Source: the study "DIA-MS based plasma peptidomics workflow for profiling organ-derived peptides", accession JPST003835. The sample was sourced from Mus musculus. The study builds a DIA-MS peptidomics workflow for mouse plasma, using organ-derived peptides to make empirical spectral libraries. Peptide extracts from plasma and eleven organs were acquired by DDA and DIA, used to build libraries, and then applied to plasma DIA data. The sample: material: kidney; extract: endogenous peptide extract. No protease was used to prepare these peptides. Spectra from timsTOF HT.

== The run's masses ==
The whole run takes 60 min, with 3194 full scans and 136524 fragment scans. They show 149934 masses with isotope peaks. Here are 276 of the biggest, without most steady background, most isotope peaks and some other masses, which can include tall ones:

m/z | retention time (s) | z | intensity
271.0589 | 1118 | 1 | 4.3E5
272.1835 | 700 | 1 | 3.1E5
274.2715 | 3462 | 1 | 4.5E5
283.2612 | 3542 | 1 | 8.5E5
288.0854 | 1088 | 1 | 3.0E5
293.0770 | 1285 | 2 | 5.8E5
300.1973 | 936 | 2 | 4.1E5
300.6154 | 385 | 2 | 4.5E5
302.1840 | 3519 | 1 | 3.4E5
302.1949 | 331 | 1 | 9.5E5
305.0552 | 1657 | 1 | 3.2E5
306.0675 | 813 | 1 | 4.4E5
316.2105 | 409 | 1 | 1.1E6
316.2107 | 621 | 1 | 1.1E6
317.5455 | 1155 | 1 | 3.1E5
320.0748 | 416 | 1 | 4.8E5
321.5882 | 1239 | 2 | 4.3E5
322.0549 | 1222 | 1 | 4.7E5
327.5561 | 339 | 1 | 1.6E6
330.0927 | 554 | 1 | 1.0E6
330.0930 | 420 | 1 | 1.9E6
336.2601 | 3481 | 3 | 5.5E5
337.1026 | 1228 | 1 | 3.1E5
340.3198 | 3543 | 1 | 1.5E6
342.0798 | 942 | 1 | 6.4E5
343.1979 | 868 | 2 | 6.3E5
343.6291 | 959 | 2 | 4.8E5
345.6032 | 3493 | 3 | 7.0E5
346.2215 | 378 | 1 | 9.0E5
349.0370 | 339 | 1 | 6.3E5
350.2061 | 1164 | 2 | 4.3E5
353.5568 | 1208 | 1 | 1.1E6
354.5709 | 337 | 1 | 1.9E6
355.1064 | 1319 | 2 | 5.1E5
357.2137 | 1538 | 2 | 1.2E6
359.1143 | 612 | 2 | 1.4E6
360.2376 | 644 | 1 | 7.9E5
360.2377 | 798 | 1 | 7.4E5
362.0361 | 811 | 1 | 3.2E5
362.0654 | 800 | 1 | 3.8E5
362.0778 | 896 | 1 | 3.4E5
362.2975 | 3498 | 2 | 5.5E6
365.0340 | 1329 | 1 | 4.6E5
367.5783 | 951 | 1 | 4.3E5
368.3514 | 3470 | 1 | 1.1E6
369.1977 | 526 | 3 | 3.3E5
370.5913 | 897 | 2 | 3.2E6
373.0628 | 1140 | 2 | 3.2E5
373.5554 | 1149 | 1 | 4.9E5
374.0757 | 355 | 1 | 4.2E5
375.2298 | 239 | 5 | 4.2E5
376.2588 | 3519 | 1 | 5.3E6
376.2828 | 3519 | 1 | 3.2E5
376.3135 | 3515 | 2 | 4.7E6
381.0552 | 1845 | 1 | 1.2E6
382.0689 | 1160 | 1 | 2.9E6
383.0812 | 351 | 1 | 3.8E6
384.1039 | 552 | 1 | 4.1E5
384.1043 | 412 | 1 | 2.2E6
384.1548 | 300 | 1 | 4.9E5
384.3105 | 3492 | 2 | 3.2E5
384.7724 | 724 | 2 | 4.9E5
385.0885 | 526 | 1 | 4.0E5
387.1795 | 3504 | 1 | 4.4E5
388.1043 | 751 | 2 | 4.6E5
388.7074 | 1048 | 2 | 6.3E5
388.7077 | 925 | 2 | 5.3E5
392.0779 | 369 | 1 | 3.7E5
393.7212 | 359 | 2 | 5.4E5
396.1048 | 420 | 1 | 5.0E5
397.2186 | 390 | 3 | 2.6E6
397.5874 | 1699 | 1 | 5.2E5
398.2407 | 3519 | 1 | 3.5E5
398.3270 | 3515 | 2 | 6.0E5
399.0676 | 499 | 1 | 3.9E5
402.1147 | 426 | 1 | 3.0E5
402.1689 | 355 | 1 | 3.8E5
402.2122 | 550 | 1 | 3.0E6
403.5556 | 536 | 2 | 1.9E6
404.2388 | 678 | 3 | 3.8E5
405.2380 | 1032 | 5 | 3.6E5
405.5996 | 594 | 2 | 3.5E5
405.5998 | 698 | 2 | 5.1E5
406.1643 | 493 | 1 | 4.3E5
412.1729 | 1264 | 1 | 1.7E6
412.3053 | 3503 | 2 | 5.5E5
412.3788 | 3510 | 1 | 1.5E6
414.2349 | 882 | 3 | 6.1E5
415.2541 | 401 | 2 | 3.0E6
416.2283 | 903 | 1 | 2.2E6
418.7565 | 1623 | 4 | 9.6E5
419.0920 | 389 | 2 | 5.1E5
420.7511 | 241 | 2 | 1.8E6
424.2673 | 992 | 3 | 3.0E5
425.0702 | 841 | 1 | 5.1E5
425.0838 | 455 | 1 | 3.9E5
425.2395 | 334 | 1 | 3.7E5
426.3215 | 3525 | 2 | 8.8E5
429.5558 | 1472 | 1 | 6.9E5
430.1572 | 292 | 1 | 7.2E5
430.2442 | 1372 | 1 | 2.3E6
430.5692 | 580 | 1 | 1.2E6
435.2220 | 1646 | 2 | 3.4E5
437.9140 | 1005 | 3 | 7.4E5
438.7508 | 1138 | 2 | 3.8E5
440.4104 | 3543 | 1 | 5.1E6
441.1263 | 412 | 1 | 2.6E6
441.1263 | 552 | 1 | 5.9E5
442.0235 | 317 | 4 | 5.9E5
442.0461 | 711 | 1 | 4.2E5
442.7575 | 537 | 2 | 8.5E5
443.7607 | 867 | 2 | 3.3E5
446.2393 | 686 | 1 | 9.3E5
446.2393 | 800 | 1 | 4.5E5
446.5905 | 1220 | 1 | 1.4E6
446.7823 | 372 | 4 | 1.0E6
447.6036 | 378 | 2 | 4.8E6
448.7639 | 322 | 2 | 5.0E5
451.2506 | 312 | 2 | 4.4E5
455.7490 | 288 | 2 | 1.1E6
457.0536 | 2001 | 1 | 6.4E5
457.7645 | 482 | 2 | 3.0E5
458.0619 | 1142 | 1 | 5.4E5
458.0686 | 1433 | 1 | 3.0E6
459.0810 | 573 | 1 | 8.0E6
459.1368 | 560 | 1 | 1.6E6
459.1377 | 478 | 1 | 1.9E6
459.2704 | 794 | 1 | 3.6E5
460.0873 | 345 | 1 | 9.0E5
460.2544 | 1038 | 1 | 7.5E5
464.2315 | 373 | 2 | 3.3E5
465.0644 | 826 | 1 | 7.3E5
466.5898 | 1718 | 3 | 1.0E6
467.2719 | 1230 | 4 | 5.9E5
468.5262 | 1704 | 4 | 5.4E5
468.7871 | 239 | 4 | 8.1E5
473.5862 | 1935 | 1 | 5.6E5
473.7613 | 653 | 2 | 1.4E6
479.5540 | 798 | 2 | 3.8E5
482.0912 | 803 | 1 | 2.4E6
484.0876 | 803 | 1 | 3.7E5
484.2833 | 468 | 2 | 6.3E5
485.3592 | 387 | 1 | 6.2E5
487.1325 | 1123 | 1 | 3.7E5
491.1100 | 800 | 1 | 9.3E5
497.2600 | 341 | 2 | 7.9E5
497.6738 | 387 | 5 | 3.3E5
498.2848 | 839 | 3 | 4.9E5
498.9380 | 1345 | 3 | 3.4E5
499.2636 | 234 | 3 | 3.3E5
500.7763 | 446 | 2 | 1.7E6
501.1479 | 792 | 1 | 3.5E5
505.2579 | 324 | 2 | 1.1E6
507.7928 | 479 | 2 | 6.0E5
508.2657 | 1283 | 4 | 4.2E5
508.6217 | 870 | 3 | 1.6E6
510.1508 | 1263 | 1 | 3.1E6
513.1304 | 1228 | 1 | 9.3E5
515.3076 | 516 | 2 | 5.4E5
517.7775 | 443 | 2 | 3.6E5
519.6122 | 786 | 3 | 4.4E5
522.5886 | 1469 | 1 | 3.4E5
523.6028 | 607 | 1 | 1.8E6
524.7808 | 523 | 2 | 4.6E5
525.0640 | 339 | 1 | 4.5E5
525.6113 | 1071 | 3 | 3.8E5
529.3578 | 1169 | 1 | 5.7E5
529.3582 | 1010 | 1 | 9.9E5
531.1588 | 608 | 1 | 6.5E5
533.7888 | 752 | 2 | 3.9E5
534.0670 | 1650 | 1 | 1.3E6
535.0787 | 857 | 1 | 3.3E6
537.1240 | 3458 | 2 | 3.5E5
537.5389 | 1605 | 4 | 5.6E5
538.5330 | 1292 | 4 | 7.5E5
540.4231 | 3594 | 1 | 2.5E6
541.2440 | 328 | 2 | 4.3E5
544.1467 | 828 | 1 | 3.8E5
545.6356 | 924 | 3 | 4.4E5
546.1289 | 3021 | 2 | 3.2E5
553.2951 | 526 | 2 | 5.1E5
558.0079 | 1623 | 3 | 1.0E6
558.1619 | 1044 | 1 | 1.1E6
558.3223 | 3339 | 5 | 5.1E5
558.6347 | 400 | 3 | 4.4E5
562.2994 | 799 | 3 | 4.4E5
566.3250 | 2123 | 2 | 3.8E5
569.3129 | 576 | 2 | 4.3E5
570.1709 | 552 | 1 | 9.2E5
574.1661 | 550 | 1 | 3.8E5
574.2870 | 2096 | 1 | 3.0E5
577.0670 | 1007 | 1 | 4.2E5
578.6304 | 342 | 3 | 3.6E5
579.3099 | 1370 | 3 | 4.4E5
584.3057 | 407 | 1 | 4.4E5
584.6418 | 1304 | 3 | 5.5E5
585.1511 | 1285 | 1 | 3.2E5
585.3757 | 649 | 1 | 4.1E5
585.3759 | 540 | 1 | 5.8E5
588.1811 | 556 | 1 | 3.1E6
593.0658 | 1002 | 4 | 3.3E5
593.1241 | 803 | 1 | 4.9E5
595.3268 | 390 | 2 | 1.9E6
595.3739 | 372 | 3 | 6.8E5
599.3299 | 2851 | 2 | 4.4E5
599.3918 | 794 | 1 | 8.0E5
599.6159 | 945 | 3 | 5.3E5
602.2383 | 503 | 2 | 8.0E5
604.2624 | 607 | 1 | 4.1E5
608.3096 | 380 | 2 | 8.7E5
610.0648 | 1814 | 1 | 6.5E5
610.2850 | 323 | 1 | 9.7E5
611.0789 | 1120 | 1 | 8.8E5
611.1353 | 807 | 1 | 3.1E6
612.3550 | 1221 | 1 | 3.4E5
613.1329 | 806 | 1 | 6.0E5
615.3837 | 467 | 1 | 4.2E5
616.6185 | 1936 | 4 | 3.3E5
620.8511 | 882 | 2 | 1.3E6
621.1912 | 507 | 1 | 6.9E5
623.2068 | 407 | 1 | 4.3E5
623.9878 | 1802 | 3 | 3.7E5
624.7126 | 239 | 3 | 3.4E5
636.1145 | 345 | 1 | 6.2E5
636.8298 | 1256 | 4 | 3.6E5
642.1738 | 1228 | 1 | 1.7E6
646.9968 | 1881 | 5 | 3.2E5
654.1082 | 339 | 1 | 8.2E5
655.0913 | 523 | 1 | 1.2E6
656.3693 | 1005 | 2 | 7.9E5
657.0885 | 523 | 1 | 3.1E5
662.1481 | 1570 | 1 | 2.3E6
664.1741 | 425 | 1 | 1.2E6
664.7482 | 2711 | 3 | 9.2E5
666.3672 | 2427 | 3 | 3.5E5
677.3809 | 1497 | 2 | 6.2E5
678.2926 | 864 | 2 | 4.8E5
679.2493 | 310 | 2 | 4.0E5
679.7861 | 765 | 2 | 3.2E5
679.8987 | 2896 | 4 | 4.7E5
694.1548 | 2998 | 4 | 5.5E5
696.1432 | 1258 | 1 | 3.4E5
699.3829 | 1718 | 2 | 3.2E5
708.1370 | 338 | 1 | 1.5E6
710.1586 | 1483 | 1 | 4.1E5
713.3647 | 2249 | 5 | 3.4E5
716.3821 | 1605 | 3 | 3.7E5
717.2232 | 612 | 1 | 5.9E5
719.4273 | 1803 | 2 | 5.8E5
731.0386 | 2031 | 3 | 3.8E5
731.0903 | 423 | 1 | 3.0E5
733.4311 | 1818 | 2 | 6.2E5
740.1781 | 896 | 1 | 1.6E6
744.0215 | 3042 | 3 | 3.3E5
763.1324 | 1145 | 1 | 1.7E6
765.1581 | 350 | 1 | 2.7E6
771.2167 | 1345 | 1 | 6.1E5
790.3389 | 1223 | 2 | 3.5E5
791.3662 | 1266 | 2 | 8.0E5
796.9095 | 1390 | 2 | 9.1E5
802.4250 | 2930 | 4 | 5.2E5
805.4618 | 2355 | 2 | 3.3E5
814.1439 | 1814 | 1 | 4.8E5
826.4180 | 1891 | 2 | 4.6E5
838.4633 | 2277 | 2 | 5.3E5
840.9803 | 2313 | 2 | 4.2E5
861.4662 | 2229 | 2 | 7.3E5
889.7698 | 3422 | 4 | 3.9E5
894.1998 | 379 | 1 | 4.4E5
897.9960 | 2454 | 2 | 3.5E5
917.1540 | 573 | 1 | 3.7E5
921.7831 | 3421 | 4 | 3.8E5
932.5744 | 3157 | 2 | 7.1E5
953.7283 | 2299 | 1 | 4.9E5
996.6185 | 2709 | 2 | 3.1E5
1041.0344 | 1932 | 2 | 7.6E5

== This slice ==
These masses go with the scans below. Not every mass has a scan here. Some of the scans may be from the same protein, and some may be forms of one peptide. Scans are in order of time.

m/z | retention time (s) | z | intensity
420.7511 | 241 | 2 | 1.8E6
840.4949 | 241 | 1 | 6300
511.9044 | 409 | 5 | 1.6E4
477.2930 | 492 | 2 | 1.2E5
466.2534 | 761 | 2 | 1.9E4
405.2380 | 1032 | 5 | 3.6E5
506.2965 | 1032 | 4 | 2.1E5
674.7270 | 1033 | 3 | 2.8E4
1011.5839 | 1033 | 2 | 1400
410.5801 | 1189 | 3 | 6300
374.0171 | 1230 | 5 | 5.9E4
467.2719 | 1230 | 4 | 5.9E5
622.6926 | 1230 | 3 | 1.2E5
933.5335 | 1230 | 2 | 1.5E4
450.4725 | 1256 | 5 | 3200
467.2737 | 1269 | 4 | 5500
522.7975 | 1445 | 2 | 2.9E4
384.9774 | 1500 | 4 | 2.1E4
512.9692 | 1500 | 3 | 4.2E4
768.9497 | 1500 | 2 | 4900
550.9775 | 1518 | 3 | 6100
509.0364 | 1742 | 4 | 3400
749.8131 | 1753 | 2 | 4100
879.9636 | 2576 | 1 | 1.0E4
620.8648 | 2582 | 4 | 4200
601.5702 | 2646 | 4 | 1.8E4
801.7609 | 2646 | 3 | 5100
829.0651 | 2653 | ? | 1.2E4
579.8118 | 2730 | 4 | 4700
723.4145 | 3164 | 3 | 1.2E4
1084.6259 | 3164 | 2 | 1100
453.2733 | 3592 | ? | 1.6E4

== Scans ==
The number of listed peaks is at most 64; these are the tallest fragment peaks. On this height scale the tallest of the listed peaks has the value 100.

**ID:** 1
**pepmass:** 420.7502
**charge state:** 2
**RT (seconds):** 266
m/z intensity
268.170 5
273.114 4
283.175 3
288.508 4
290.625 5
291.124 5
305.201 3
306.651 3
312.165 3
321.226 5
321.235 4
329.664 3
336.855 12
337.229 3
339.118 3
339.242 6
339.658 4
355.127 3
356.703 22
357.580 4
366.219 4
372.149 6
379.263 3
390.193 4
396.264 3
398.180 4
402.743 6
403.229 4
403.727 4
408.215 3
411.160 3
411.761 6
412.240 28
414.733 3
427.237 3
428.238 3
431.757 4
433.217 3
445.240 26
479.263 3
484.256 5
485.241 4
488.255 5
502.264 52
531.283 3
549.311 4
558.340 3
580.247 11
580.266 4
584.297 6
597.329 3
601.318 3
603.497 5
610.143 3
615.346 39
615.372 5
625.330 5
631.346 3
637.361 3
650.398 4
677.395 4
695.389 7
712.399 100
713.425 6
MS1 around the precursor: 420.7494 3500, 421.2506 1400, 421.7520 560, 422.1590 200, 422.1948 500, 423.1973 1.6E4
Sequence: KPLGPGSGK
Certainty: confident, 99%
From: Cytochrome P450 4B1 (Cyp4b1, Q64462)
Peak annotations: 445.240 -> y5 | 502.264 -> y6 | 615.346 -> y7 | 712.399 -> y8 | 356.703 -> y8^2 | 339.242 -> b3 | 396.264 -> b4 | 637.361 -> b7 | 427.237 -> y5-H2O | 484.256 -> y6-H2O | 485.241 -> y6-NH3 | 597.329 -> y7-H2O | 321.226 -> b3-H2O | 412.240 -> precursor-NH3^2

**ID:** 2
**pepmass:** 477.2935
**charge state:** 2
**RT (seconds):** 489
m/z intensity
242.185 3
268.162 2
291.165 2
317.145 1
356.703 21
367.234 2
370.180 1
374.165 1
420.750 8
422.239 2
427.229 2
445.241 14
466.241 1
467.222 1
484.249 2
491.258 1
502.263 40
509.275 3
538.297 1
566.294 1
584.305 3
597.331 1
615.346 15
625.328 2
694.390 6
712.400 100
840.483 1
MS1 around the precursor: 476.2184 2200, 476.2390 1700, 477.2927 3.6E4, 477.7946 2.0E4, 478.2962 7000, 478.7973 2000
Relative to scan 1, this peptide measures about 113.09 Da heavier. Recurring here: scan 1's y5, y6, y7, y8 and y8^2.
Sequence: LKPLGPGSGK
Certainty: confident, 99%
From: Cytochrome P450 4B1 (Cyp4b1, Q64462)
Peak annotations: 291.165 -> y3 | 445.241 -> y5 | 502.263 -> y6 | 615.346 -> y7 | 712.400 -> y8 | 356.703 -> y8^2 | 420.750 -> y9^2 | 242.185 -> b2 | 427.229 -> y5-H2O | 484.249 -> y6-H2O | 597.331 -> y7-H2O | 694.390 -> y8-H2O | 422.239 -> internal-PLGPG | 509.275 -> internal-PLGPGS

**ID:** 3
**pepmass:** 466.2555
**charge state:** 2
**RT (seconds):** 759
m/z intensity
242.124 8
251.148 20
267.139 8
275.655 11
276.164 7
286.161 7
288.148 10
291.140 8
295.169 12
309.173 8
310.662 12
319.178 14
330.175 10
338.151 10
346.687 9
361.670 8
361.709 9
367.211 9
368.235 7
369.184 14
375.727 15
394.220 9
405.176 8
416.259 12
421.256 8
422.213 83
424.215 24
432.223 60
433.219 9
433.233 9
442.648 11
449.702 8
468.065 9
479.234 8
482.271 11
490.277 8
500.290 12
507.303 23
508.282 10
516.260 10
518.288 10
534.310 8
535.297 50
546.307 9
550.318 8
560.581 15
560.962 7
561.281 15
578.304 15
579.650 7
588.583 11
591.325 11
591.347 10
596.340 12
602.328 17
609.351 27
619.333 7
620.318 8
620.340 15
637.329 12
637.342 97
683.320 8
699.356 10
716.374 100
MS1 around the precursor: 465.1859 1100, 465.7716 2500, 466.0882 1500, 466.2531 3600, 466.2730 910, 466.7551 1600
Sequence: SKNGIHLY
Certainty: probable, 90%
From: Cytochrome P450 4B1 (Cyp4b1, Q64462)
Peak annotations: 295.169 -> y2 | 432.223 -> y3 | 602.328 -> y5 | 716.374 -> y6 | 330.175 -> b3 | 500.290 -> b5 | 637.342 -> b6 | 319.178 -> b6^2 | 699.356 -> y6-NH3 | 369.184 -> b4-H2O | 482.271 -> b5-H2O | 619.333 -> b6-H2O | 620.318 -> b6-NH3 | 310.662 -> b6-NH3^2 | 609.351 -> a6 | 421.256 -> internal-GIHL | 422.213 -> internal-NGIH

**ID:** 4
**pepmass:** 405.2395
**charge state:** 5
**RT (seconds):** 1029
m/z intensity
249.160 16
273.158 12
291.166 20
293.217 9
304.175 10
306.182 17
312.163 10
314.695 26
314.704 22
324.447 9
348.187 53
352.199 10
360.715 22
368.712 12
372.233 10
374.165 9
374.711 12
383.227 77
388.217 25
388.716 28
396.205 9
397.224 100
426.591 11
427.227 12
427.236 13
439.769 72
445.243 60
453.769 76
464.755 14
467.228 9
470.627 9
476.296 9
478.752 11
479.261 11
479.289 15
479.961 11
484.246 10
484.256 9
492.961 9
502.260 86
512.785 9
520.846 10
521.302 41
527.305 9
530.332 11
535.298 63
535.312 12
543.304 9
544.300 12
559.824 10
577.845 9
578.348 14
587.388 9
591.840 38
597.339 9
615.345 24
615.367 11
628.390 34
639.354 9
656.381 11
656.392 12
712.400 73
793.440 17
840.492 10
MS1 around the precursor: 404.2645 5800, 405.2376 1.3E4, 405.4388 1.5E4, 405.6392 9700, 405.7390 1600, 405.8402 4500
Relative to scan 2, the neutral mass is about 1068.59 Da heavier. Recurring here: that scan's y3, y5, y6, y7 and y8.
Sequence: RSKNGIHLYLKPLGPGSGK
Certainty: confident, 99%
From: Cytochrome P450 4B1 (Cyp4b1, Q64462)
Peak annotations: 291.166 -> y3 | 348.187 -> y4 | 445.243 -> y5 | 502.260 -> y6 | 615.345 -> y7 | 712.400 -> y8 | 840.492 -> y9 | 615.367 -> y12^2 | 372.233 -> b3 | 543.304 -> b5 | 656.381 -> b6 | 793.440 -> b7 | 397.224 -> b7^2 | 453.769 -> b8^2 | 535.298 -> b9^2 | 591.840 -> b10^2 | 273.158 -> y3-H2O | 427.227 -> y5-H2O | 484.256 -> y6-H2O | 597.339 -> y7-H2O | 639.354 -> b6-NH3 | 388.217 -> b7-H2O^2 | 388.716 -> b7-NH3^2 | 628.390 -> a6

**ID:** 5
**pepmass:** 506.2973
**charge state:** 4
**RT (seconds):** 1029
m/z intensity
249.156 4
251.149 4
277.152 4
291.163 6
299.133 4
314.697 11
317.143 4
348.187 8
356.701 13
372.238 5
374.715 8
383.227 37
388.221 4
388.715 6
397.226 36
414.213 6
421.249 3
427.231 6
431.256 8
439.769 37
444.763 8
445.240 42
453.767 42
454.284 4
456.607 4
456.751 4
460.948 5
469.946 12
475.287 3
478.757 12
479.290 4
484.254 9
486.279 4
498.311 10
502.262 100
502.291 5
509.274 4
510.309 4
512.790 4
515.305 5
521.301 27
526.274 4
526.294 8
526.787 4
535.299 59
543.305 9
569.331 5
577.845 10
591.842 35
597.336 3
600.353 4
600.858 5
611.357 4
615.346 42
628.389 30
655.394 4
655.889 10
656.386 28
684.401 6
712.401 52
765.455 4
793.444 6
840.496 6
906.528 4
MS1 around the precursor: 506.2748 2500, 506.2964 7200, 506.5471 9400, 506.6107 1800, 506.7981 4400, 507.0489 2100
Same neutral mass as scan 4, at another charge and at about the same time. Shared peaks include scan 4's b9^2, b10^2, y4, y5, y6, y7, y8 and y9.
Sequence: RSKNGIHLYLKPLGPGSGK
Certainty: confident, 99%
From: Cytochrome P450 4B1 (Cyp4b1, Q64462)
Peak annotations: 348.187 -> y4 | 445.240 -> y5 | 502.262 -> y6 | 615.346 -> y7 | 712.401 -> y8 | 356.701 -> y8^2 | 840.496 -> y9 | 372.238 -> b3 | 486.279 -> b4 | 543.305 -> b5 | 656.386 -> b6 | 793.444 -> b7 | 397.226 -> b7^2 | 906.528 -> b8 | 453.767 -> b8^2 | 535.299 -> b9^2 | 591.842 -> b10^2 | 655.889 -> b11^2 | 469.946 -> b12^3 | 427.231 -> y5-H2O | 484.254 -> y6-H2O | 597.336 -> y7-H2O | 526.274 -> b5-NH3 | 388.221 -> b7-H2O^2 | 388.715 -> b7-NH3^2 | 444.763 -> b8-H2O^2 | 526.294 -> b9-H2O^2 | 526.787 -> b9-NH3^2 | 515.305 -> a5 | 628.389 -> a6 | 251.149 -> internal-IH | 299.133 -> internal-GPGS | 414.213 -> internal-HLY | 509.274 -> internal-PLGPGS

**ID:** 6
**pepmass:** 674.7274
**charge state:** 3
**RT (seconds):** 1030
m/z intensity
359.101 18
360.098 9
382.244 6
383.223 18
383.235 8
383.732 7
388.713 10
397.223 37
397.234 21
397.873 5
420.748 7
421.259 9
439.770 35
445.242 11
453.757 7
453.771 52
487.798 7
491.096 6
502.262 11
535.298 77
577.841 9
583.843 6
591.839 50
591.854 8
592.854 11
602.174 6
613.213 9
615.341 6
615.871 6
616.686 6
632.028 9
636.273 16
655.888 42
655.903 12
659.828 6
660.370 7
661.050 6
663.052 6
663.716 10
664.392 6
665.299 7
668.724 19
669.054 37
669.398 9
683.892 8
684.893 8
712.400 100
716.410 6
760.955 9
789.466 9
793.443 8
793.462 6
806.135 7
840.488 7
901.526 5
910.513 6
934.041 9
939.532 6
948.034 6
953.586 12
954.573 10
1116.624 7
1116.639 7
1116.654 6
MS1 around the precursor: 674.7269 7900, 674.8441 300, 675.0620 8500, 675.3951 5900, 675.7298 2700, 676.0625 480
Same neutral mass as scan 5, in a different charge state and at about the same time. Recurring here: scan 5's b9^2, b10^2, b11^2, y5, y6, y7, y8 and y9.
Sequence: RSKNGIHLYLKPLGPGSGK
Certainty: confident, 99%
From: Cytochrome P450 4B1 (Cyp4b1, Q64462)
Peak annotations: 445.242 -> y5 | 502.262 -> y6 | 615.341 -> y7 | 712.400 -> y8 | 840.488 -> y9 | 420.748 -> y9^2 | 953.586 -> y10 | 1116.639 -> y11 | 683.892 -> y13^2 | 793.443 -> b7 | 397.223 -> b7^2 | 453.771 -> b8^2 | 535.298 -> b9^2 | 591.839 -> b10^2 | 655.888 -> b11^2 | 760.955 -> b13^2 | 789.466 -> b14^2 | 388.713 -> b7-NH3^2 | 668.724 -> precursor-H2O^3 | 669.054 -> precursor-NH3^3

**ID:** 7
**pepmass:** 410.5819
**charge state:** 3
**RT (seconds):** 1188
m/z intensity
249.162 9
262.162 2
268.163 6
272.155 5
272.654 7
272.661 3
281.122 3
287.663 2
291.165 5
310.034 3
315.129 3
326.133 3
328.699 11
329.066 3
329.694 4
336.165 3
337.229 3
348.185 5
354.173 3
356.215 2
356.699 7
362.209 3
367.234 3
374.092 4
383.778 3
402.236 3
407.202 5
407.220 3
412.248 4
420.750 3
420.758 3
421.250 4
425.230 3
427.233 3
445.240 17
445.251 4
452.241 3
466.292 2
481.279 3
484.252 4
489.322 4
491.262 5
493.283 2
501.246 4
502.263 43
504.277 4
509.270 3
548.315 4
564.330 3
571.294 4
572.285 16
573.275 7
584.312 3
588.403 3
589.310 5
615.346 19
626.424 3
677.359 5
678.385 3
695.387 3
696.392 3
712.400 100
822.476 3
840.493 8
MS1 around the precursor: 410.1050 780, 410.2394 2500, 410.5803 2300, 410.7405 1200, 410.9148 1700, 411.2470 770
Relative to scan 2, the neutral mass is about 276.15 Da heavier. Recurring here: scan 2's y3, y5, y6, y7, y8, y8^2 and y9^2.
Sequence: LYLKPLGPGSGK
Certainty: confident, 99%
From: Cytochrome P450 4B1 (Cyp4b1, Q64462)
Peak annotations: 291.165 -> y3 | 348.185 -> y4 | 445.240 -> y5 | 502.263 -> y6 | 615.346 -> y7 | 712.400 -> y8 | 356.699 -> y8^2 | 840.493 -> y9 | 420.750 -> y9^2 | 427.233 -> y5-H2O | 484.252 -> y6-H2O | 822.476 -> y9-H2O | 249.162 -> a2 | 268.163 -> internal-PLG | 509.270 -> internal-PLGPGS

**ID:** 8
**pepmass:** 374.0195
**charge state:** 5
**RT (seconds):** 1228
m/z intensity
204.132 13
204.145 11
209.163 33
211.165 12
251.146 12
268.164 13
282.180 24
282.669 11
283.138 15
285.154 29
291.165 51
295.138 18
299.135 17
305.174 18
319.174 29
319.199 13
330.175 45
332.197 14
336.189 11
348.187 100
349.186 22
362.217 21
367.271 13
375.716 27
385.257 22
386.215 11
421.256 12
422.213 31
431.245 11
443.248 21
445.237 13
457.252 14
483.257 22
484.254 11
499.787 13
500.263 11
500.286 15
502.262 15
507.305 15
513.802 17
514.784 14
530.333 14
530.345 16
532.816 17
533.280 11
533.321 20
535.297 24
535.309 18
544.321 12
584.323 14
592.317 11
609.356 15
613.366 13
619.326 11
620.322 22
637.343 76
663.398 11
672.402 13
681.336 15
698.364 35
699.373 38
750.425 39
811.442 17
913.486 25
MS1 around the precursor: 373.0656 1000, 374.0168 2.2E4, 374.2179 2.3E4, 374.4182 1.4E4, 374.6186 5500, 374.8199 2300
Against scan 5, this peptide measures about 156.10 Da lighter. Recurring here: scan 5's y4, y5 and y6. Moved by the same mass, divided by the ion's charge: scan 5's b4 to 330.175 (b3 here), b6 to 500.286 (b5 here), b7 to 637.343 (b6 here), b7^2 to 319.174 (b6^2 here), b8 to 750.425 (b7 here).
Sequence: SKNGIHLYLKPLGPGSGK
Certainty: confident, 99%
From: Cytochrome P450 4B1 (Cyp4b1, Q64462)
Peak annotations: 204.132 -> y2 | 291.165 -> y3 | 348.187 -> y4 | 445.237 -> y5 | 502.262 -> y6 | 330.175 -> b3 | 500.286 -> b5 | 637.343 -> b6 | 319.174 -> b6^2 | 750.425 -> b7 | 375.716 -> b7^2 | 913.486 -> b8 | 457.252 -> b8^2 | 484.254 -> y6-H2O | 483.257 -> b5-NH3 | 619.326 -> b6-H2O | 620.322 -> b6-NH3 | 268.164 -> internal-PLG | 285.154 -> internal-NGI | 299.135 -> internal-GPGS | 421.256 -> internal-GIHL | 422.213 -> internal-NGIH

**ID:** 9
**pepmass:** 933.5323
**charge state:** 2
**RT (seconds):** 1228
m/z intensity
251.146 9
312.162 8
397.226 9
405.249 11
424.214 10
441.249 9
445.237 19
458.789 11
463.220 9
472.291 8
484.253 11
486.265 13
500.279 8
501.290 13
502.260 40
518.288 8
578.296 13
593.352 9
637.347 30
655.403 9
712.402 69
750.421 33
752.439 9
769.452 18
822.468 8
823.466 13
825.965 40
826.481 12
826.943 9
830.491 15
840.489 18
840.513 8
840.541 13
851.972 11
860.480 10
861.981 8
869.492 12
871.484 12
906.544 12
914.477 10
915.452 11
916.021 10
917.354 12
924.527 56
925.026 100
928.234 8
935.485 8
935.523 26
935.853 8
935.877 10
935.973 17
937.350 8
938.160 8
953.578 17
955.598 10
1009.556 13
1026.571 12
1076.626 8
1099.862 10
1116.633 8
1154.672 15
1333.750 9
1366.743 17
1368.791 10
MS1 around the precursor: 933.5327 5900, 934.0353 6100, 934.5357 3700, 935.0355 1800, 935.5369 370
The same neutral mass as scan 8, in a different charge state and at about the same time. Recurring here: that scan's b5, b6, b7, y5 and y6.
Sequence: SKNGIHLYLKPLGPGSGK
Certainty: confident, 99%
From: Cytochrome P450 4B1 (Cyp4b1, Q64462)
Peak annotations: 445.237 -> y5 | 502.260 -> y6 | 712.402 -> y8 | 840.489 -> y9 | 953.578 -> y10 | 1116.633 -> y11 | 825.965 -> y16^2 | 500.279 -> b5 | 637.347 -> b6 | 750.421 -> b7 | 1026.571 -> b9 | 1154.672 -> b10 | 860.480 -> b17^2 | 484.253 -> y6-H2O | 822.468 -> y9-H2O | 823.466 -> y9-NH3 | 312.162 -> b3-H2O | 1009.556 -> b9-NH3 | 851.972 -> b17-NH3^2 | 924.527 -> precursor-H2O^2 | 925.026 -> precursor-NH3^2 | 405.249 -> internal-YLK

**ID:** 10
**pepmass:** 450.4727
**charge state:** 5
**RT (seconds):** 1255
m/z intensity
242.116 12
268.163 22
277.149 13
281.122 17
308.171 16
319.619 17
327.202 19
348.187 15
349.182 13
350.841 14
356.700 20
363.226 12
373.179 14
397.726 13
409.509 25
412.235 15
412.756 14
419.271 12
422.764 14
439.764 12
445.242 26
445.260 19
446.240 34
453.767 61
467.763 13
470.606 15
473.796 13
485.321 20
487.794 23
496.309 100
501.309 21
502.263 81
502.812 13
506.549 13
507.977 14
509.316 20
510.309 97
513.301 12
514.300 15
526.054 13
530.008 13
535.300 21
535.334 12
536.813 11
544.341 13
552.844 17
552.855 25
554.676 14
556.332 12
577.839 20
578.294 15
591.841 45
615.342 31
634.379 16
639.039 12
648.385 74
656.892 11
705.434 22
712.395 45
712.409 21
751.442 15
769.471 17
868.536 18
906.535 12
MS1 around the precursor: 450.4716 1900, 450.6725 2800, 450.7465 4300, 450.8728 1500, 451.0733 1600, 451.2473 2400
Compared with scan 4, the neutral mass is about 226.17 Da heavier. Recurring here: scan 4's y4, y5, y6, y7 and y8. Moved by the same mass, divided by the ion's charge: that scan's b5 to 769.471 (b7 here), b7^2 to 510.309 (b9^2 here), b9^2 to 648.385 (b11^2 here).
Sequence: ILRSKNGIHLYLKPLGPGSGK
Certainty: probable, 90%
From: Cytochrome P450 4B1 (Cyp4b1, Q64462)
Peak annotations: 348.187 -> y4 | 445.242 -> y5 | 502.263 -> y6 | 615.342 -> y7 | 308.171 -> y7^2 | 712.395 -> y8 | 356.700 -> y8^2 | 712.409 -> y20^3 | 769.471 -> b7 | 510.309 -> b9^2 | 648.385 -> b11^2 | 634.379 -> b17^3 | 412.235 -> y9-NH3^2 | 501.309 -> b9-H2O^2 | 268.163 -> internal-PLG | 485.321 -> internal-LRSK

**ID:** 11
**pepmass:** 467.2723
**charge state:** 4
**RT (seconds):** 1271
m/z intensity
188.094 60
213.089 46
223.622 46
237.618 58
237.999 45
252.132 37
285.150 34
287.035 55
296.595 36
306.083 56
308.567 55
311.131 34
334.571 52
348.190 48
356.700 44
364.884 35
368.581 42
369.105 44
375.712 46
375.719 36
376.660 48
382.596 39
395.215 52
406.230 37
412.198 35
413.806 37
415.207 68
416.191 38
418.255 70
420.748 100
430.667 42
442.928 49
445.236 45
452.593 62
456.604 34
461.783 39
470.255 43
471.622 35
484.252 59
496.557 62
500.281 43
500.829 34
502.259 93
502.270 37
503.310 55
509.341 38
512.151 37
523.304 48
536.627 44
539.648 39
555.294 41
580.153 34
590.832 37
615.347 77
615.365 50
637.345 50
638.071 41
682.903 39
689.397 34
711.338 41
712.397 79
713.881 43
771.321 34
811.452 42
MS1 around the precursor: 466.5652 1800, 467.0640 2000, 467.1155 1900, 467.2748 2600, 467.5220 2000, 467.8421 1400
Same neutral mass as scan 8, at another charge. Shared peaks include that scan's b5, b6, b7^2, y4, y5 and y6.
Sequence: SKNGIHLYLKPLGPGSGK
Certainty: confident, 99%
From: Cytochrome P450 4B1 (Cyp4b1, Q64462)
Peak annotations: 348.190 -> y4 | 445.236 -> y5 | 502.259 -> y6 | 615.347 -> y7 | 712.397 -> y8 | 356.700 -> y8^2 | 420.748 -> y9^2 | 615.365 -> y12^2 | 500.281 -> b5 | 637.345 -> b6 | 375.719 -> b7^2 | 682.903 -> b12^2 | 484.252 -> y6-H2O

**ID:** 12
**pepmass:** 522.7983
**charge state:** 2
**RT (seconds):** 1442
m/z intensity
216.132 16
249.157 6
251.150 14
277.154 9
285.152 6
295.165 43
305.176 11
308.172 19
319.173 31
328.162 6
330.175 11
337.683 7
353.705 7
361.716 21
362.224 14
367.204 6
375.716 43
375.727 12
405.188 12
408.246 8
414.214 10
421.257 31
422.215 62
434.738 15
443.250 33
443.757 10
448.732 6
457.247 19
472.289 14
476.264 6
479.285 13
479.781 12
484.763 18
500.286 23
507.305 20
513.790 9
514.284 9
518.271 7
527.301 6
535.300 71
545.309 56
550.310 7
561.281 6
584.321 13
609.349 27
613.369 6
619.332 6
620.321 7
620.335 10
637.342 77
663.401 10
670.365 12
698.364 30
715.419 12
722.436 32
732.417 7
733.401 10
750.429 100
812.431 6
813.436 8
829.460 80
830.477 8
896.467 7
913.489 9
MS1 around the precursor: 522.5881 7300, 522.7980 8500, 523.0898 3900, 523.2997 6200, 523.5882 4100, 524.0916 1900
Relative to scan 3, this peptide measures about 113.09 Da heavier. The peaks in common include scan 3's b3, b5, b6 and b6^2. Shifted by that mass: scan 3's y2 to 408.246 (y3 here), y3 to 545.309 (y4 here), y5 to 715.419 (y6 here), y6 to 829.460 (y7 here).
Sequence: SKNGIHLYL
Certainty: confident, 98%
From: Cytochrome P450 4B1 (Cyp4b1, Q64462)
Peak annotations: 295.165 -> y2 | 408.246 -> y3 | 545.309 -> y4 | 715.419 -> y6 | 829.460 -> y7 | 479.285 -> y8^2 | 216.132 -> b2 | 330.175 -> b3 | 500.286 -> b5 | 637.342 -> b6 | 319.173 -> b6^2 | 750.429 -> b7 | 375.716 -> b7^2 | 913.489 -> b8 | 457.247 -> b8^2 | 277.154 -> y2-H2O | 527.301 -> y4-H2O | 812.431 -> y7-NH3 | 619.332 -> b6-H2O | 620.321 -> b6-NH3 | 732.417 -> b7-H2O | 733.401 -> b7-NH3 | 367.204 -> b7-NH3^2 | 896.467 -> b8-NH3 | 448.732 -> b8-NH3^2 | 472.289 -> a5 | 609.349 -> a6 | 722.436 -> a7 | 513.790 -> precursor-H2O^2 | 514.284 -> precursor-NH3^2 | 251.150 -> internal-IH | 308.172 -> internal-GIH | 414.214 -> internal-HLY | 421.257 -> internal-GIHL | 422.215 -> internal-NGIH

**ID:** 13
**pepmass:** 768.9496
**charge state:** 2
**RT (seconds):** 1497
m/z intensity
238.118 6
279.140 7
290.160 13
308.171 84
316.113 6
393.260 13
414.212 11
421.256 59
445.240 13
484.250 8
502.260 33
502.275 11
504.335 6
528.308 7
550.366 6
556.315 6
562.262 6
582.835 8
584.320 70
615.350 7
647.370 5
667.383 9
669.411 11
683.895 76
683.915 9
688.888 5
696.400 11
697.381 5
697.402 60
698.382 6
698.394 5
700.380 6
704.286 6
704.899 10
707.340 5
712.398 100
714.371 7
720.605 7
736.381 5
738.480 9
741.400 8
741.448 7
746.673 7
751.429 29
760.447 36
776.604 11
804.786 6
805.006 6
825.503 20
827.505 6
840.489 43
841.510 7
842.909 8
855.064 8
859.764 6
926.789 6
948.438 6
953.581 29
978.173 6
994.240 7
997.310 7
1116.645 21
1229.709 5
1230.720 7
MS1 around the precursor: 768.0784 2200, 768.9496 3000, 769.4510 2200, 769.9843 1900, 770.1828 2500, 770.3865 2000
Compared with scan 7, the neutral mass is about 307.16 Da heavier. Recurring here: scan 7's y5, y6, y7, y8 and y9.
Sequence: GIHLYLKPLGPGSGK
Certainty: confident, 99%
From: Cytochrome P450 4B1 (Cyp4b1, Q64462)
Peak annotations: 445.240 -> y5 | 502.260 -> y6 | 615.350 -> y7 | 712.398 -> y8 | 840.489 -> y9 | 953.581 -> y10 | 1116.645 -> y11 | 1229.709 -> y12 | 683.895 -> y13^2 | 308.171 -> b3 | 421.256 -> b4 | 584.320 -> b5 | 697.402 -> b6 | 825.503 -> b7 | 667.383 -> b13^2 | 484.250 -> y6-H2O | 290.160 -> b3-H2O | 393.260 -> a4 | 669.411 -> a6 | 760.447 -> precursor-NH3^2 | 414.212 -> internal-HLY | 1230.720 -> y12+i

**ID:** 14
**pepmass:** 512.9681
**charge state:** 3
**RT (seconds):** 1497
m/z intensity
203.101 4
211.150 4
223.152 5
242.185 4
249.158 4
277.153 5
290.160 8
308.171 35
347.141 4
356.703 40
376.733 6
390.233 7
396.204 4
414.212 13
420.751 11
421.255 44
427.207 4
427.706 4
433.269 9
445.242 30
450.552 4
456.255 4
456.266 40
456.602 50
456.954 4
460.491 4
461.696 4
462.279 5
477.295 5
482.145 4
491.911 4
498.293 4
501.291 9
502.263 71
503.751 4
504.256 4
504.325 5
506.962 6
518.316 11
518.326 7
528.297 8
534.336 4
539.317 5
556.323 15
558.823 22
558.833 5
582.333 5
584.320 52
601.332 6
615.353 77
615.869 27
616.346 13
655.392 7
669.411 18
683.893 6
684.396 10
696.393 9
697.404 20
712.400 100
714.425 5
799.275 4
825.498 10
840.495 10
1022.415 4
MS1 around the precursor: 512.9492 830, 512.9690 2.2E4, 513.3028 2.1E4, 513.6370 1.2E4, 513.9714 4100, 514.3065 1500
The same neutral mass as scan 13, in a different charge state and at about the same time. Recurring here: that scan's b6, b7, y5, y6, y7, y8, y9 and y13^2.
Sequence: GIHLYLKPLGPGSGK
Certainty: confident, 99%
From: Cytochrome P450 4B1 (Cyp4b1, Q64462)
Peak annotations: 445.242 -> y5 | 502.263 -> y6 | 615.353 -> y7 | 712.400 -> y8 | 356.703 -> y8^2 | 840.495 -> y9 | 420.751 -> y9^2 | 477.295 -> y10^2 | 558.823 -> y11^2 | 683.893 -> y13^2 | 456.266 -> y13^3 | 308.171 -> b3 | 421.255 -> b4 | 584.320 -> b5 | 697.404 -> b6 | 825.498 -> b7 | 518.316 -> b9^2 | 290.160 -> b3-H2O | 556.323 -> a5 | 669.411 -> a6 | 506.962 -> precursor-H2O^3 | 242.185 -> internal-LK | 249.158 -> internal-LY-CO | 277.153 -> internal-LY | 414.212 -> internal-HLY | 456.602 -> y13^3+i | 684.396 -> y13^2+i

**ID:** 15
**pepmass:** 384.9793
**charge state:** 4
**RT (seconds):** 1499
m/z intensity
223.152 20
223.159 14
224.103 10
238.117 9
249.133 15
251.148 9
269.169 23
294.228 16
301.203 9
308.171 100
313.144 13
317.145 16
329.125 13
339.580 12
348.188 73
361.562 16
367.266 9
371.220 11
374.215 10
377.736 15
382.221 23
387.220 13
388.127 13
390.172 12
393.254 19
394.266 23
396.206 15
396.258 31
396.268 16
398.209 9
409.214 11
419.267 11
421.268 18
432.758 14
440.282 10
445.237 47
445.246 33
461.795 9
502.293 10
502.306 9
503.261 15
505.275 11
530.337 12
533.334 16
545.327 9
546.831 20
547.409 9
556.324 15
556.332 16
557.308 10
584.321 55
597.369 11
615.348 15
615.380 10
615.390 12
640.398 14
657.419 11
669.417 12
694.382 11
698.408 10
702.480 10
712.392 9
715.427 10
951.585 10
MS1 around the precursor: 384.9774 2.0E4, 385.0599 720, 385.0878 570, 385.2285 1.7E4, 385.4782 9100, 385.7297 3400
The same neutral mass as scan 13, in a different charge state and at about the same time. The peaks in common include that scan's b3, b5, y5, y7 and y8.
Sequence: GIHLYLKPLGPGSGK
Certainty: probable, 90%
From: Cytochrome P450 4B1 (Cyp4b1, Q64462)
Peak annotations: 348.188 -> y4 | 445.237 -> y5 | 615.348 -> y7 | 712.392 -> y8 | 308.171 -> b3 | 584.321 -> b5 | 546.831 -> b10^2 | 694.382 -> y8-H2O | 556.324 -> a5 | 396.258 -> internal-KPLG | 502.306 -> internal-YLKP

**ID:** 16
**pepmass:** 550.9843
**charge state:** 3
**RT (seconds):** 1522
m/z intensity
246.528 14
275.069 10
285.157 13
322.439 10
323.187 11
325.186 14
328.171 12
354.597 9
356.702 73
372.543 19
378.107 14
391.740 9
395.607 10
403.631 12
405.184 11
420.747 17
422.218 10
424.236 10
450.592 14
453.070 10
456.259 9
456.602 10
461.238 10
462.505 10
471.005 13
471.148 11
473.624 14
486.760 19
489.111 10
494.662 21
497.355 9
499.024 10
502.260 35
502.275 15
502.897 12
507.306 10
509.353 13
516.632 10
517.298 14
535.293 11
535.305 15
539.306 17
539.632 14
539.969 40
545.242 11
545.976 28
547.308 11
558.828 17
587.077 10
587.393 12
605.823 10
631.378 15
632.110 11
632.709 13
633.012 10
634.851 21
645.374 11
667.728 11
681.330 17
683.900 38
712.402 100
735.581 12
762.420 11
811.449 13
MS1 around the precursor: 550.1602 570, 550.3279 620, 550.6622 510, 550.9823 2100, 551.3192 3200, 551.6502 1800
Compared with scan 13, this peptide measures about 114.05 Da heavier. Shared peaks include that scan's y6, y8 and y13^2. Shifted by that mass: that scan's b3 to 422.218 (b4 here), b4 to 535.293 (b5 here), b6 to 811.449 (b7 here).
Sequence: NGIHLYLKPLGPGSGK
Certainty: probable, 90%
From: Cytochrome P450 4B1 (Cyp4b1, Q64462)
Peak annotations: 502.260 -> y6 | 712.402 -> y8 | 356.702 -> y8^2 | 420.747 -> y9^2 | 558.828 -> y11^2 | 683.900 -> y13^2 | 285.157 -> b3 | 422.218 -> b4 | 535.293 -> b5 | 811.449 -> b7 | 405.184 -> b4-NH3 | 517.298 -> b5-H2O | 681.330 -> b6-NH3 | 507.306 -> a5 | 325.186 -> internal-LGPG

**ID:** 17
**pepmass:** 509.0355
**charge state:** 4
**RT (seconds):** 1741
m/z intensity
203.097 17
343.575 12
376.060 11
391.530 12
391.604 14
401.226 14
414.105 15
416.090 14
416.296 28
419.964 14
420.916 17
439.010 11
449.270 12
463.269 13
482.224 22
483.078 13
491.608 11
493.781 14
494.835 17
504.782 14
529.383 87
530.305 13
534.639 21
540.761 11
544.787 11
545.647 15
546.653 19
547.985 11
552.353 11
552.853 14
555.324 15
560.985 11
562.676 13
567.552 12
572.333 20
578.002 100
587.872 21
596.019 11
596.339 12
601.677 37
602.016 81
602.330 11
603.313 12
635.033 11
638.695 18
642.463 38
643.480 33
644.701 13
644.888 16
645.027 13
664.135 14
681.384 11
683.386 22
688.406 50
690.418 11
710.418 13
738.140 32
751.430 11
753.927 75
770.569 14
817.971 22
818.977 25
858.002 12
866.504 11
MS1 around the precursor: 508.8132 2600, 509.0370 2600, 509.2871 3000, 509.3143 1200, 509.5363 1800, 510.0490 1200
Sequence: TEAPKMSNADFAKLLLRK
Certainty: confident, 99%
From: Spliceosome associated factor 3, U4/U6 recycling protein (Sart3, Q9JLI8)
Peak annotations: 416.296 -> y3 | 529.383 -> y4 | 642.463 -> y5 | 770.569 -> y6 | 494.835 -> y8^2 | 552.353 -> y9^2 | 587.872 -> y10^2 | 644.888 -> y11^2 | 688.406 -> y12^2 | 753.927 -> y13^2 | 817.971 -> y14^2 | 545.647 -> y14^3 | 866.504 -> y15^2 | 578.002 -> y15^3 | 601.677 -> y16^3 | 644.701 -> y17^3 | 858.002 -> y15-NH3^2 | 504.782 -> precursor-NH3^4 | 552.853 -> y9^2+i

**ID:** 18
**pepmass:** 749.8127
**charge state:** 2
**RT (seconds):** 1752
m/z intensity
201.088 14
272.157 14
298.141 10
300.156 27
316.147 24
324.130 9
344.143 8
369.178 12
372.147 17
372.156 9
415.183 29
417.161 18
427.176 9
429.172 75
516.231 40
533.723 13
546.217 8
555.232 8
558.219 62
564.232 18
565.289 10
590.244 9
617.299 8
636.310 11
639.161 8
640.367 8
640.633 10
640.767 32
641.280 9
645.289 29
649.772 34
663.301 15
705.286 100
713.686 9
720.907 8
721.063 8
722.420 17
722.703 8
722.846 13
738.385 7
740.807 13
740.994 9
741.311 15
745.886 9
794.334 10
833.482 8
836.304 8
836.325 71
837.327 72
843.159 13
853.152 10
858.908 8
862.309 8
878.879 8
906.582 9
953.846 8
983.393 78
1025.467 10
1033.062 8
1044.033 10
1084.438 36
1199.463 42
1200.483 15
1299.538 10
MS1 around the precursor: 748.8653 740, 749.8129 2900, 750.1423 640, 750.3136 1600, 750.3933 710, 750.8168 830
Sequence: AEVDTFMFEGHDT
Certainty: confident, 99%
From: Cytochrome P450 4B1 (Cyp4b1, Q64462) (or a close relative)
Peak annotations: 372.147 -> y3 | 429.172 -> y4 | 558.219 -> y5 | 705.286 -> y6 | 836.325 -> y7 | 983.393 -> y8 | 1084.438 -> y9 | 1199.463 -> y10 | 649.772 -> y11^2 | 201.088 -> b2 | 300.156 -> b3 | 415.183 -> b4 | 516.231 -> b5 | 663.301 -> b6 | 794.334 -> b7 | 344.143 -> y6-H2O^2 | 533.723 -> y9-H2O^2 | 640.767 -> y11-H2O^2 | 645.289 -> b6-H2O | 272.157 -> a3 | 740.807 -> precursor-H2O^2 | 741.311 -> precursor-NH3^2 | 324.130 -> internal-EGH | 837.327 -> y7+i

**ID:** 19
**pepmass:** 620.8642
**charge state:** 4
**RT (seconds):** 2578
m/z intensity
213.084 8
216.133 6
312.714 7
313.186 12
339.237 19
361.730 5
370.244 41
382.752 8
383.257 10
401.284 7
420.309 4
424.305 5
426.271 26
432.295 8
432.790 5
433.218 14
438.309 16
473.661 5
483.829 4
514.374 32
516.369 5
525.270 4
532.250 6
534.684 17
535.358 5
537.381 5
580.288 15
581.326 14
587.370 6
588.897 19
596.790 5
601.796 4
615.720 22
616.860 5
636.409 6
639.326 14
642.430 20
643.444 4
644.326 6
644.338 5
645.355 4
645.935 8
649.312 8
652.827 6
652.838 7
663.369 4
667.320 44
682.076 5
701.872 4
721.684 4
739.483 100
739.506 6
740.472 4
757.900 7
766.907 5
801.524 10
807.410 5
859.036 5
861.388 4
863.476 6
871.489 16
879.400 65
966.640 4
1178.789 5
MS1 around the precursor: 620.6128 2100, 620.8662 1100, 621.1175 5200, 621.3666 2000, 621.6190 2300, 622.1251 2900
Sequence: RFEFSPDPSKIPIKVPQLILR
Certainty: confident, 99%
From: Cytochrome P450 4B1 (Cyp4b1, Q64462)
Peak annotations: 401.284 -> y3 | 514.374 -> y4 | 642.430 -> y5 | 739.483 -> y6 | 370.244 -> y6^2 | 966.640 -> y8 | 483.829 -> y8^2 | 588.897 -> y10^2 | 801.524 -> y14^2 | 534.684 -> y14^3 | 859.036 -> y15^2 | 433.218 -> b3 | 580.288 -> b4 | 667.320 -> b5 | 879.400 -> b7 | 532.250 -> b9^2 | 652.838 -> b11^2 | 757.900 -> b13^2 | 871.489 -> b15^2 | 581.326 -> b15^3 | 361.730 -> y6-NH3^2 | 649.312 -> b5-H2O | 861.388 -> b7-H2O | 644.326 -> b11-NH3^2 | 639.326 -> a5 | 216.133 -> internal-SK | 313.186 -> internal-PSK | 339.237 -> internal-KIP | 426.271 -> internal-PSKI | 438.309 -> internal-PIKV | 525.270 -> internal-PDPSK | 535.358 -> internal-PIKVP | 636.409 -> internal-PSKIPI

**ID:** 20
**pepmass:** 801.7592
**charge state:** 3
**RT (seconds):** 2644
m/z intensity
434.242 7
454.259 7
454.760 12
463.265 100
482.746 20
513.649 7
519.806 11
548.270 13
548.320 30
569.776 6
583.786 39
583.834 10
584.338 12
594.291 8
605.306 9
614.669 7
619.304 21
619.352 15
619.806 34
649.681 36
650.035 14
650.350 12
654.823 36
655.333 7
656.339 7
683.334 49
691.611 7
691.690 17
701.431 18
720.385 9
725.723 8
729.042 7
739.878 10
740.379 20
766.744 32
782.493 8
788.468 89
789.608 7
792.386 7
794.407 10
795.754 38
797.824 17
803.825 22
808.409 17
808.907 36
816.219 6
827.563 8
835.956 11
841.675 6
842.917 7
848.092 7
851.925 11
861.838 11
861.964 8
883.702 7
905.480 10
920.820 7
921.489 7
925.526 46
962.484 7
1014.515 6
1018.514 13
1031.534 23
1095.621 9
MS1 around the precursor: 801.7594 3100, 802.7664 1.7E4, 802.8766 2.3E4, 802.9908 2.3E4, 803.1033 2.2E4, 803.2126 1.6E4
Sequence: [+42.0106]-SVIDHVRDMAAAGLHSNVRLLS
Certainty: confident, 99%
From: Anaphase-promoting complex subunit 7 (Anapc7, Q9WVM3)
Peak annotations: 701.431 -> y6 | 788.468 -> y7 | 925.526 -> y8 | 463.265 -> y8^2 | 519.806 -> y9^2 | 1095.621 -> y10 | 548.320 -> y10^2 | 583.834 -> y11^2 | 619.352 -> y12^2 | 720.385 -> y14^2 | 905.480 -> y17^2 | 1031.534 -> y19^2 | 725.723 -> y20^3 | 594.291 -> b5 | 482.746 -> b8^2 | 548.270 -> b9^2 | 583.786 -> b10^2 | 619.304 -> b11^2 | 654.823 -> b12^2 | 683.334 -> b13^2 | 739.878 -> b14^2 | 808.409 -> b15^2 | 851.925 -> b16^2 | 454.259 -> y8-H2O^2 | 454.760 -> y8-NH3^2 | 842.917 -> b16-H2O^2 | 795.754 -> precursor-H2O^3 | 584.338 -> y11^2+i

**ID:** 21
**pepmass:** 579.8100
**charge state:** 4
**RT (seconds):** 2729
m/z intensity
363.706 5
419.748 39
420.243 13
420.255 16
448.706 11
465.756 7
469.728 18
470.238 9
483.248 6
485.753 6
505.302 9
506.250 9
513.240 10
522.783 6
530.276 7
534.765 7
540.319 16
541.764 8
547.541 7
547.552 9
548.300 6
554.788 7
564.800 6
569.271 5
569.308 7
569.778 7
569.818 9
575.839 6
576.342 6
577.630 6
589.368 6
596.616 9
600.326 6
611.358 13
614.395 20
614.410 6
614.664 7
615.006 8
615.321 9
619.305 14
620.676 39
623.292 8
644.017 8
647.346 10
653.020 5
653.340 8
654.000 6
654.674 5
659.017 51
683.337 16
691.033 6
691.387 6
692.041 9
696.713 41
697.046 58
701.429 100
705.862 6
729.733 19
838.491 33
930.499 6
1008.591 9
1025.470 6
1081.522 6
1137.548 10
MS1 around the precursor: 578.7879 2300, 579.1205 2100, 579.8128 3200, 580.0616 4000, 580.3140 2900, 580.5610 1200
Relative to scan 20, this peptide measures about 87.04 Da lighter. Shared peaks include that scan's b11^2 and b13^2. Shifted by that mass, divided by the ion's charge: scan 20's y6 to 614.395 (y5 here), y7 to 701.429 (y6 here), y8 to 838.491 (y7 here), y8^2 to 419.748 (y7^2 here), y10 to 1008.591 (y9 here).
Sequence: [+42.0106]-SVIDHVRDMAAAGLHSNVRLL
Certainty: confident, 99%
From: Anaphase-promoting complex subunit 7 (Anapc7, Q9WVM3)
Peak annotations: 614.395 -> y5 | 701.429 -> y6 | 838.491 -> y7 | 419.748 -> y7^2 | 1008.591 -> y9 | 540.319 -> y10^2 | 575.839 -> y11^2 | 611.358 -> y12^2 | 930.499 -> y17^2 | 620.676 -> y17^3 | 659.017 -> y18^3 | 696.713 -> y19^3 | 522.783 -> y19^4 | 729.733 -> y20^3 | 547.552 -> y20^4 | 619.305 -> b11^2 | 683.337 -> b13^2 | 576.342 -> y11^2+i | 697.046 -> y19^3+i

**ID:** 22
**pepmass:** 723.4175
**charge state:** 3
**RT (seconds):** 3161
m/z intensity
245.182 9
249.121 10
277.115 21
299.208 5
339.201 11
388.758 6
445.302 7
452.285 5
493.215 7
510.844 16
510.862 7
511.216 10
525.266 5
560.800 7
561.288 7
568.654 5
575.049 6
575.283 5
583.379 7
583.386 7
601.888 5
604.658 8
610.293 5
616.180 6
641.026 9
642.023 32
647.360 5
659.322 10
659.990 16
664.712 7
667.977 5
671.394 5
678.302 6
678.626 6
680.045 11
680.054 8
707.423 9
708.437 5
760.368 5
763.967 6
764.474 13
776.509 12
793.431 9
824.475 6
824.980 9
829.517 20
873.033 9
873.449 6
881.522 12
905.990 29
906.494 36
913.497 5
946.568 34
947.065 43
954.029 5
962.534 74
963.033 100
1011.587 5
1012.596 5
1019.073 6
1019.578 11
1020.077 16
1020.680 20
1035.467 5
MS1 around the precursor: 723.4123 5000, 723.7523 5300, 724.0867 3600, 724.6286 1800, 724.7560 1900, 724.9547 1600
Sequence: FEFSPDPSKIPIKVPQLIL
Certainty: confident, 99%
From: Cytochrome P450 4B1 (Cyp4b1, Q64462)
Peak annotations: 245.182 -> y2 | 583.379 -> y5 | 1020.680 -> y9 | 510.844 -> y9^2 | 829.517 -> y15^2 | 873.033 -> y16^2 | 946.568 -> y17^2 | 277.115 -> b2 | 511.216 -> b4 | 1035.467 -> b9 | 793.431 -> b14^2 | 905.990 -> b16^2 | 962.534 -> b17^2 | 1019.073 -> b18^2 | 493.215 -> b4-H2O | 954.029 -> b17-NH3^2 | 249.121 -> a2 | 339.201 -> internal-PQL | 452.285 -> internal-PQLI | 525.266 -> internal-PDPSK | 906.494 -> b16^2+i | 947.065 -> y17^2+i | 963.033 -> b17^2+i | 1019.578 -> b18^2+i | 1020.077 -> b18^2+2i

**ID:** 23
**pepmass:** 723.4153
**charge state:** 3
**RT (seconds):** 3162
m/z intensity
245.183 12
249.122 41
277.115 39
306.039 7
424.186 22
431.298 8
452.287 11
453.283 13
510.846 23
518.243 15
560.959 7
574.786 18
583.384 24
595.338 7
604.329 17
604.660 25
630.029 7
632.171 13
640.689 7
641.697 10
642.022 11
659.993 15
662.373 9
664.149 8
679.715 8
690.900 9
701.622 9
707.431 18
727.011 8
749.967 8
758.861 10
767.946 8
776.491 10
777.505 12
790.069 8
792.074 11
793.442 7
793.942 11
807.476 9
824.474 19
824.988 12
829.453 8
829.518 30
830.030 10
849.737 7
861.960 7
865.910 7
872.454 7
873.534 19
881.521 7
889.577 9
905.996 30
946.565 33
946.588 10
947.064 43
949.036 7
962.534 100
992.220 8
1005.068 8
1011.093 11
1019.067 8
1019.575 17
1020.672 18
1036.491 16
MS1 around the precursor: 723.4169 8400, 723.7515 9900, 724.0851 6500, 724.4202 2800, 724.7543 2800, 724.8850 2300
The same precursor as scan 22 and at about the same time. The peaks in common include that scan's b17^2, b18^2, y2, y5, y9, y9^2, y15^2 and y17^2.
Sequence: FEFSPDPSKIPIKVPQLIL
Certainty: confident, 99%
From: Cytochrome P450 4B1 (Cyp4b1, Q64462)
Peak annotations: 245.183 -> y2 | 583.384 -> y5 | 1020.672 -> y9 | 510.846 -> y9^2 | 829.518 -> y15^2 | 946.565 -> y17^2 | 1011.093 -> y18^2 | 277.115 -> b2 | 424.186 -> b3 | 518.243 -> b9^2 | 574.786 -> b10^2 | 793.442 -> b14^2 | 905.996 -> b16^2 | 962.534 -> b17^2 | 1019.067 -> b18^2 | 249.122 -> a2 | 452.287 -> internal-PQLI | 453.283 -> internal-KVPQ | 793.942 -> b14^2+i | 947.064 -> y17^2+i | 1019.575 -> b18^2+i

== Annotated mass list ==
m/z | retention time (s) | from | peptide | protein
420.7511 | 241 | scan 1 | KPLGPGSGK | Cyp4b1
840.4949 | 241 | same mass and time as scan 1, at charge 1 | KPLGPGSGK | Cyp4b1
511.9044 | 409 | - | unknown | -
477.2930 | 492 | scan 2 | LKPLGPGSGK | Cyp4b1
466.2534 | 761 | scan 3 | SKNGIHLY | Cyp4b1
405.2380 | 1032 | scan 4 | RSKNGIHLYLKPLGPGSGK | Cyp4b1
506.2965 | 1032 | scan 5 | RSKNGIHLYLKPLGPGSGK | Cyp4b1
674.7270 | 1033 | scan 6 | RSKNGIHLYLKPLGPGSGK | Cyp4b1
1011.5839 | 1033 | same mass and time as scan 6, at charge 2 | RSKNGIHLYLKPLGPGSGK | Cyp4b1
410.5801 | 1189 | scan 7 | LYLKPLGPGSGK | Cyp4b1
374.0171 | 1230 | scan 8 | SKNGIHLYLKPLGPGSGK | Cyp4b1
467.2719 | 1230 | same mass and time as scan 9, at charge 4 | SKNGIHLYLKPLGPGSGK | Cyp4b1
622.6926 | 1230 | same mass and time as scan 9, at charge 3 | SKNGIHLYLKPLGPGSGK | Cyp4b1
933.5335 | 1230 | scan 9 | SKNGIHLYLKPLGPGSGK | Cyp4b1
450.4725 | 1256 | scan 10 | ILRSKNGIHLYLKPLGPGSGK | Cyp4b1
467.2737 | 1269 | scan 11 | SKNGIHLYLKPLGPGSGK | Cyp4b1
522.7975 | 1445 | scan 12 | SKNGIHLYL | Cyp4b1
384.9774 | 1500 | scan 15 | GIHLYLKPLGPGSGK | Cyp4b1
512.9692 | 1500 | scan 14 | GIHLYLKPLGPGSGK | Cyp4b1
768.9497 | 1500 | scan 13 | GIHLYLKPLGPGSGK | Cyp4b1
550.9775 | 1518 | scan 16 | NGIHLYLKPLGPGSGK | Cyp4b1
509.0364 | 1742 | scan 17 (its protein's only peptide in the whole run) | TEAPKMSNADFAKLLLRK | Sart3 (rests on one peptide)
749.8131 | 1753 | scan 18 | AEVDTFMFEGHDT | Cyp4b1 (or a close relative)
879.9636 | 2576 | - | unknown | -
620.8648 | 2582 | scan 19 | RFEFSPDPSKIPIKVPQLILR | Cyp4b1
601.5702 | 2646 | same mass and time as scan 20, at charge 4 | [+42.0106]-SVIDHVRDMAAAGLHSNVRLLS | Anapc7
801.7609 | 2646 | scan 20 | [+42.0106]-SVIDHVRDMAAAGLHSNVRLLS | Anapc7
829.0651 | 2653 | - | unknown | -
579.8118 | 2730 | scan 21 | [+42.0106]-SVIDHVRDMAAAGLHSNVRLL | Anapc7
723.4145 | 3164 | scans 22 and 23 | FEFSPDPSKIPIKVPQLIL | Cyp4b1
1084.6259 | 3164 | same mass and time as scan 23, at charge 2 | FEFSPDPSKIPIKVPQLIL | Cyp4b1
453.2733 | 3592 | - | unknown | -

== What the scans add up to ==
- Scans 1, 2, 3, 4, 5, 6, 7, 8, 9, 10, 11, 12, 13, 14, 15, 16, 18, 19, 22 and 23: 13 peptides of Cytochrome P450 4B1 (Cyp4b1, Q64462). These scans cover residues 307-319 and 473-511 of its 511 residues. 1 of the peptides could also come from a close relative.
- Scans 20 and 21: 2 peptides of Anaphase-promoting complex subunit 7 (Anapc7, Q9WVM3). These scans cover residues 2-23 of its 565 residues.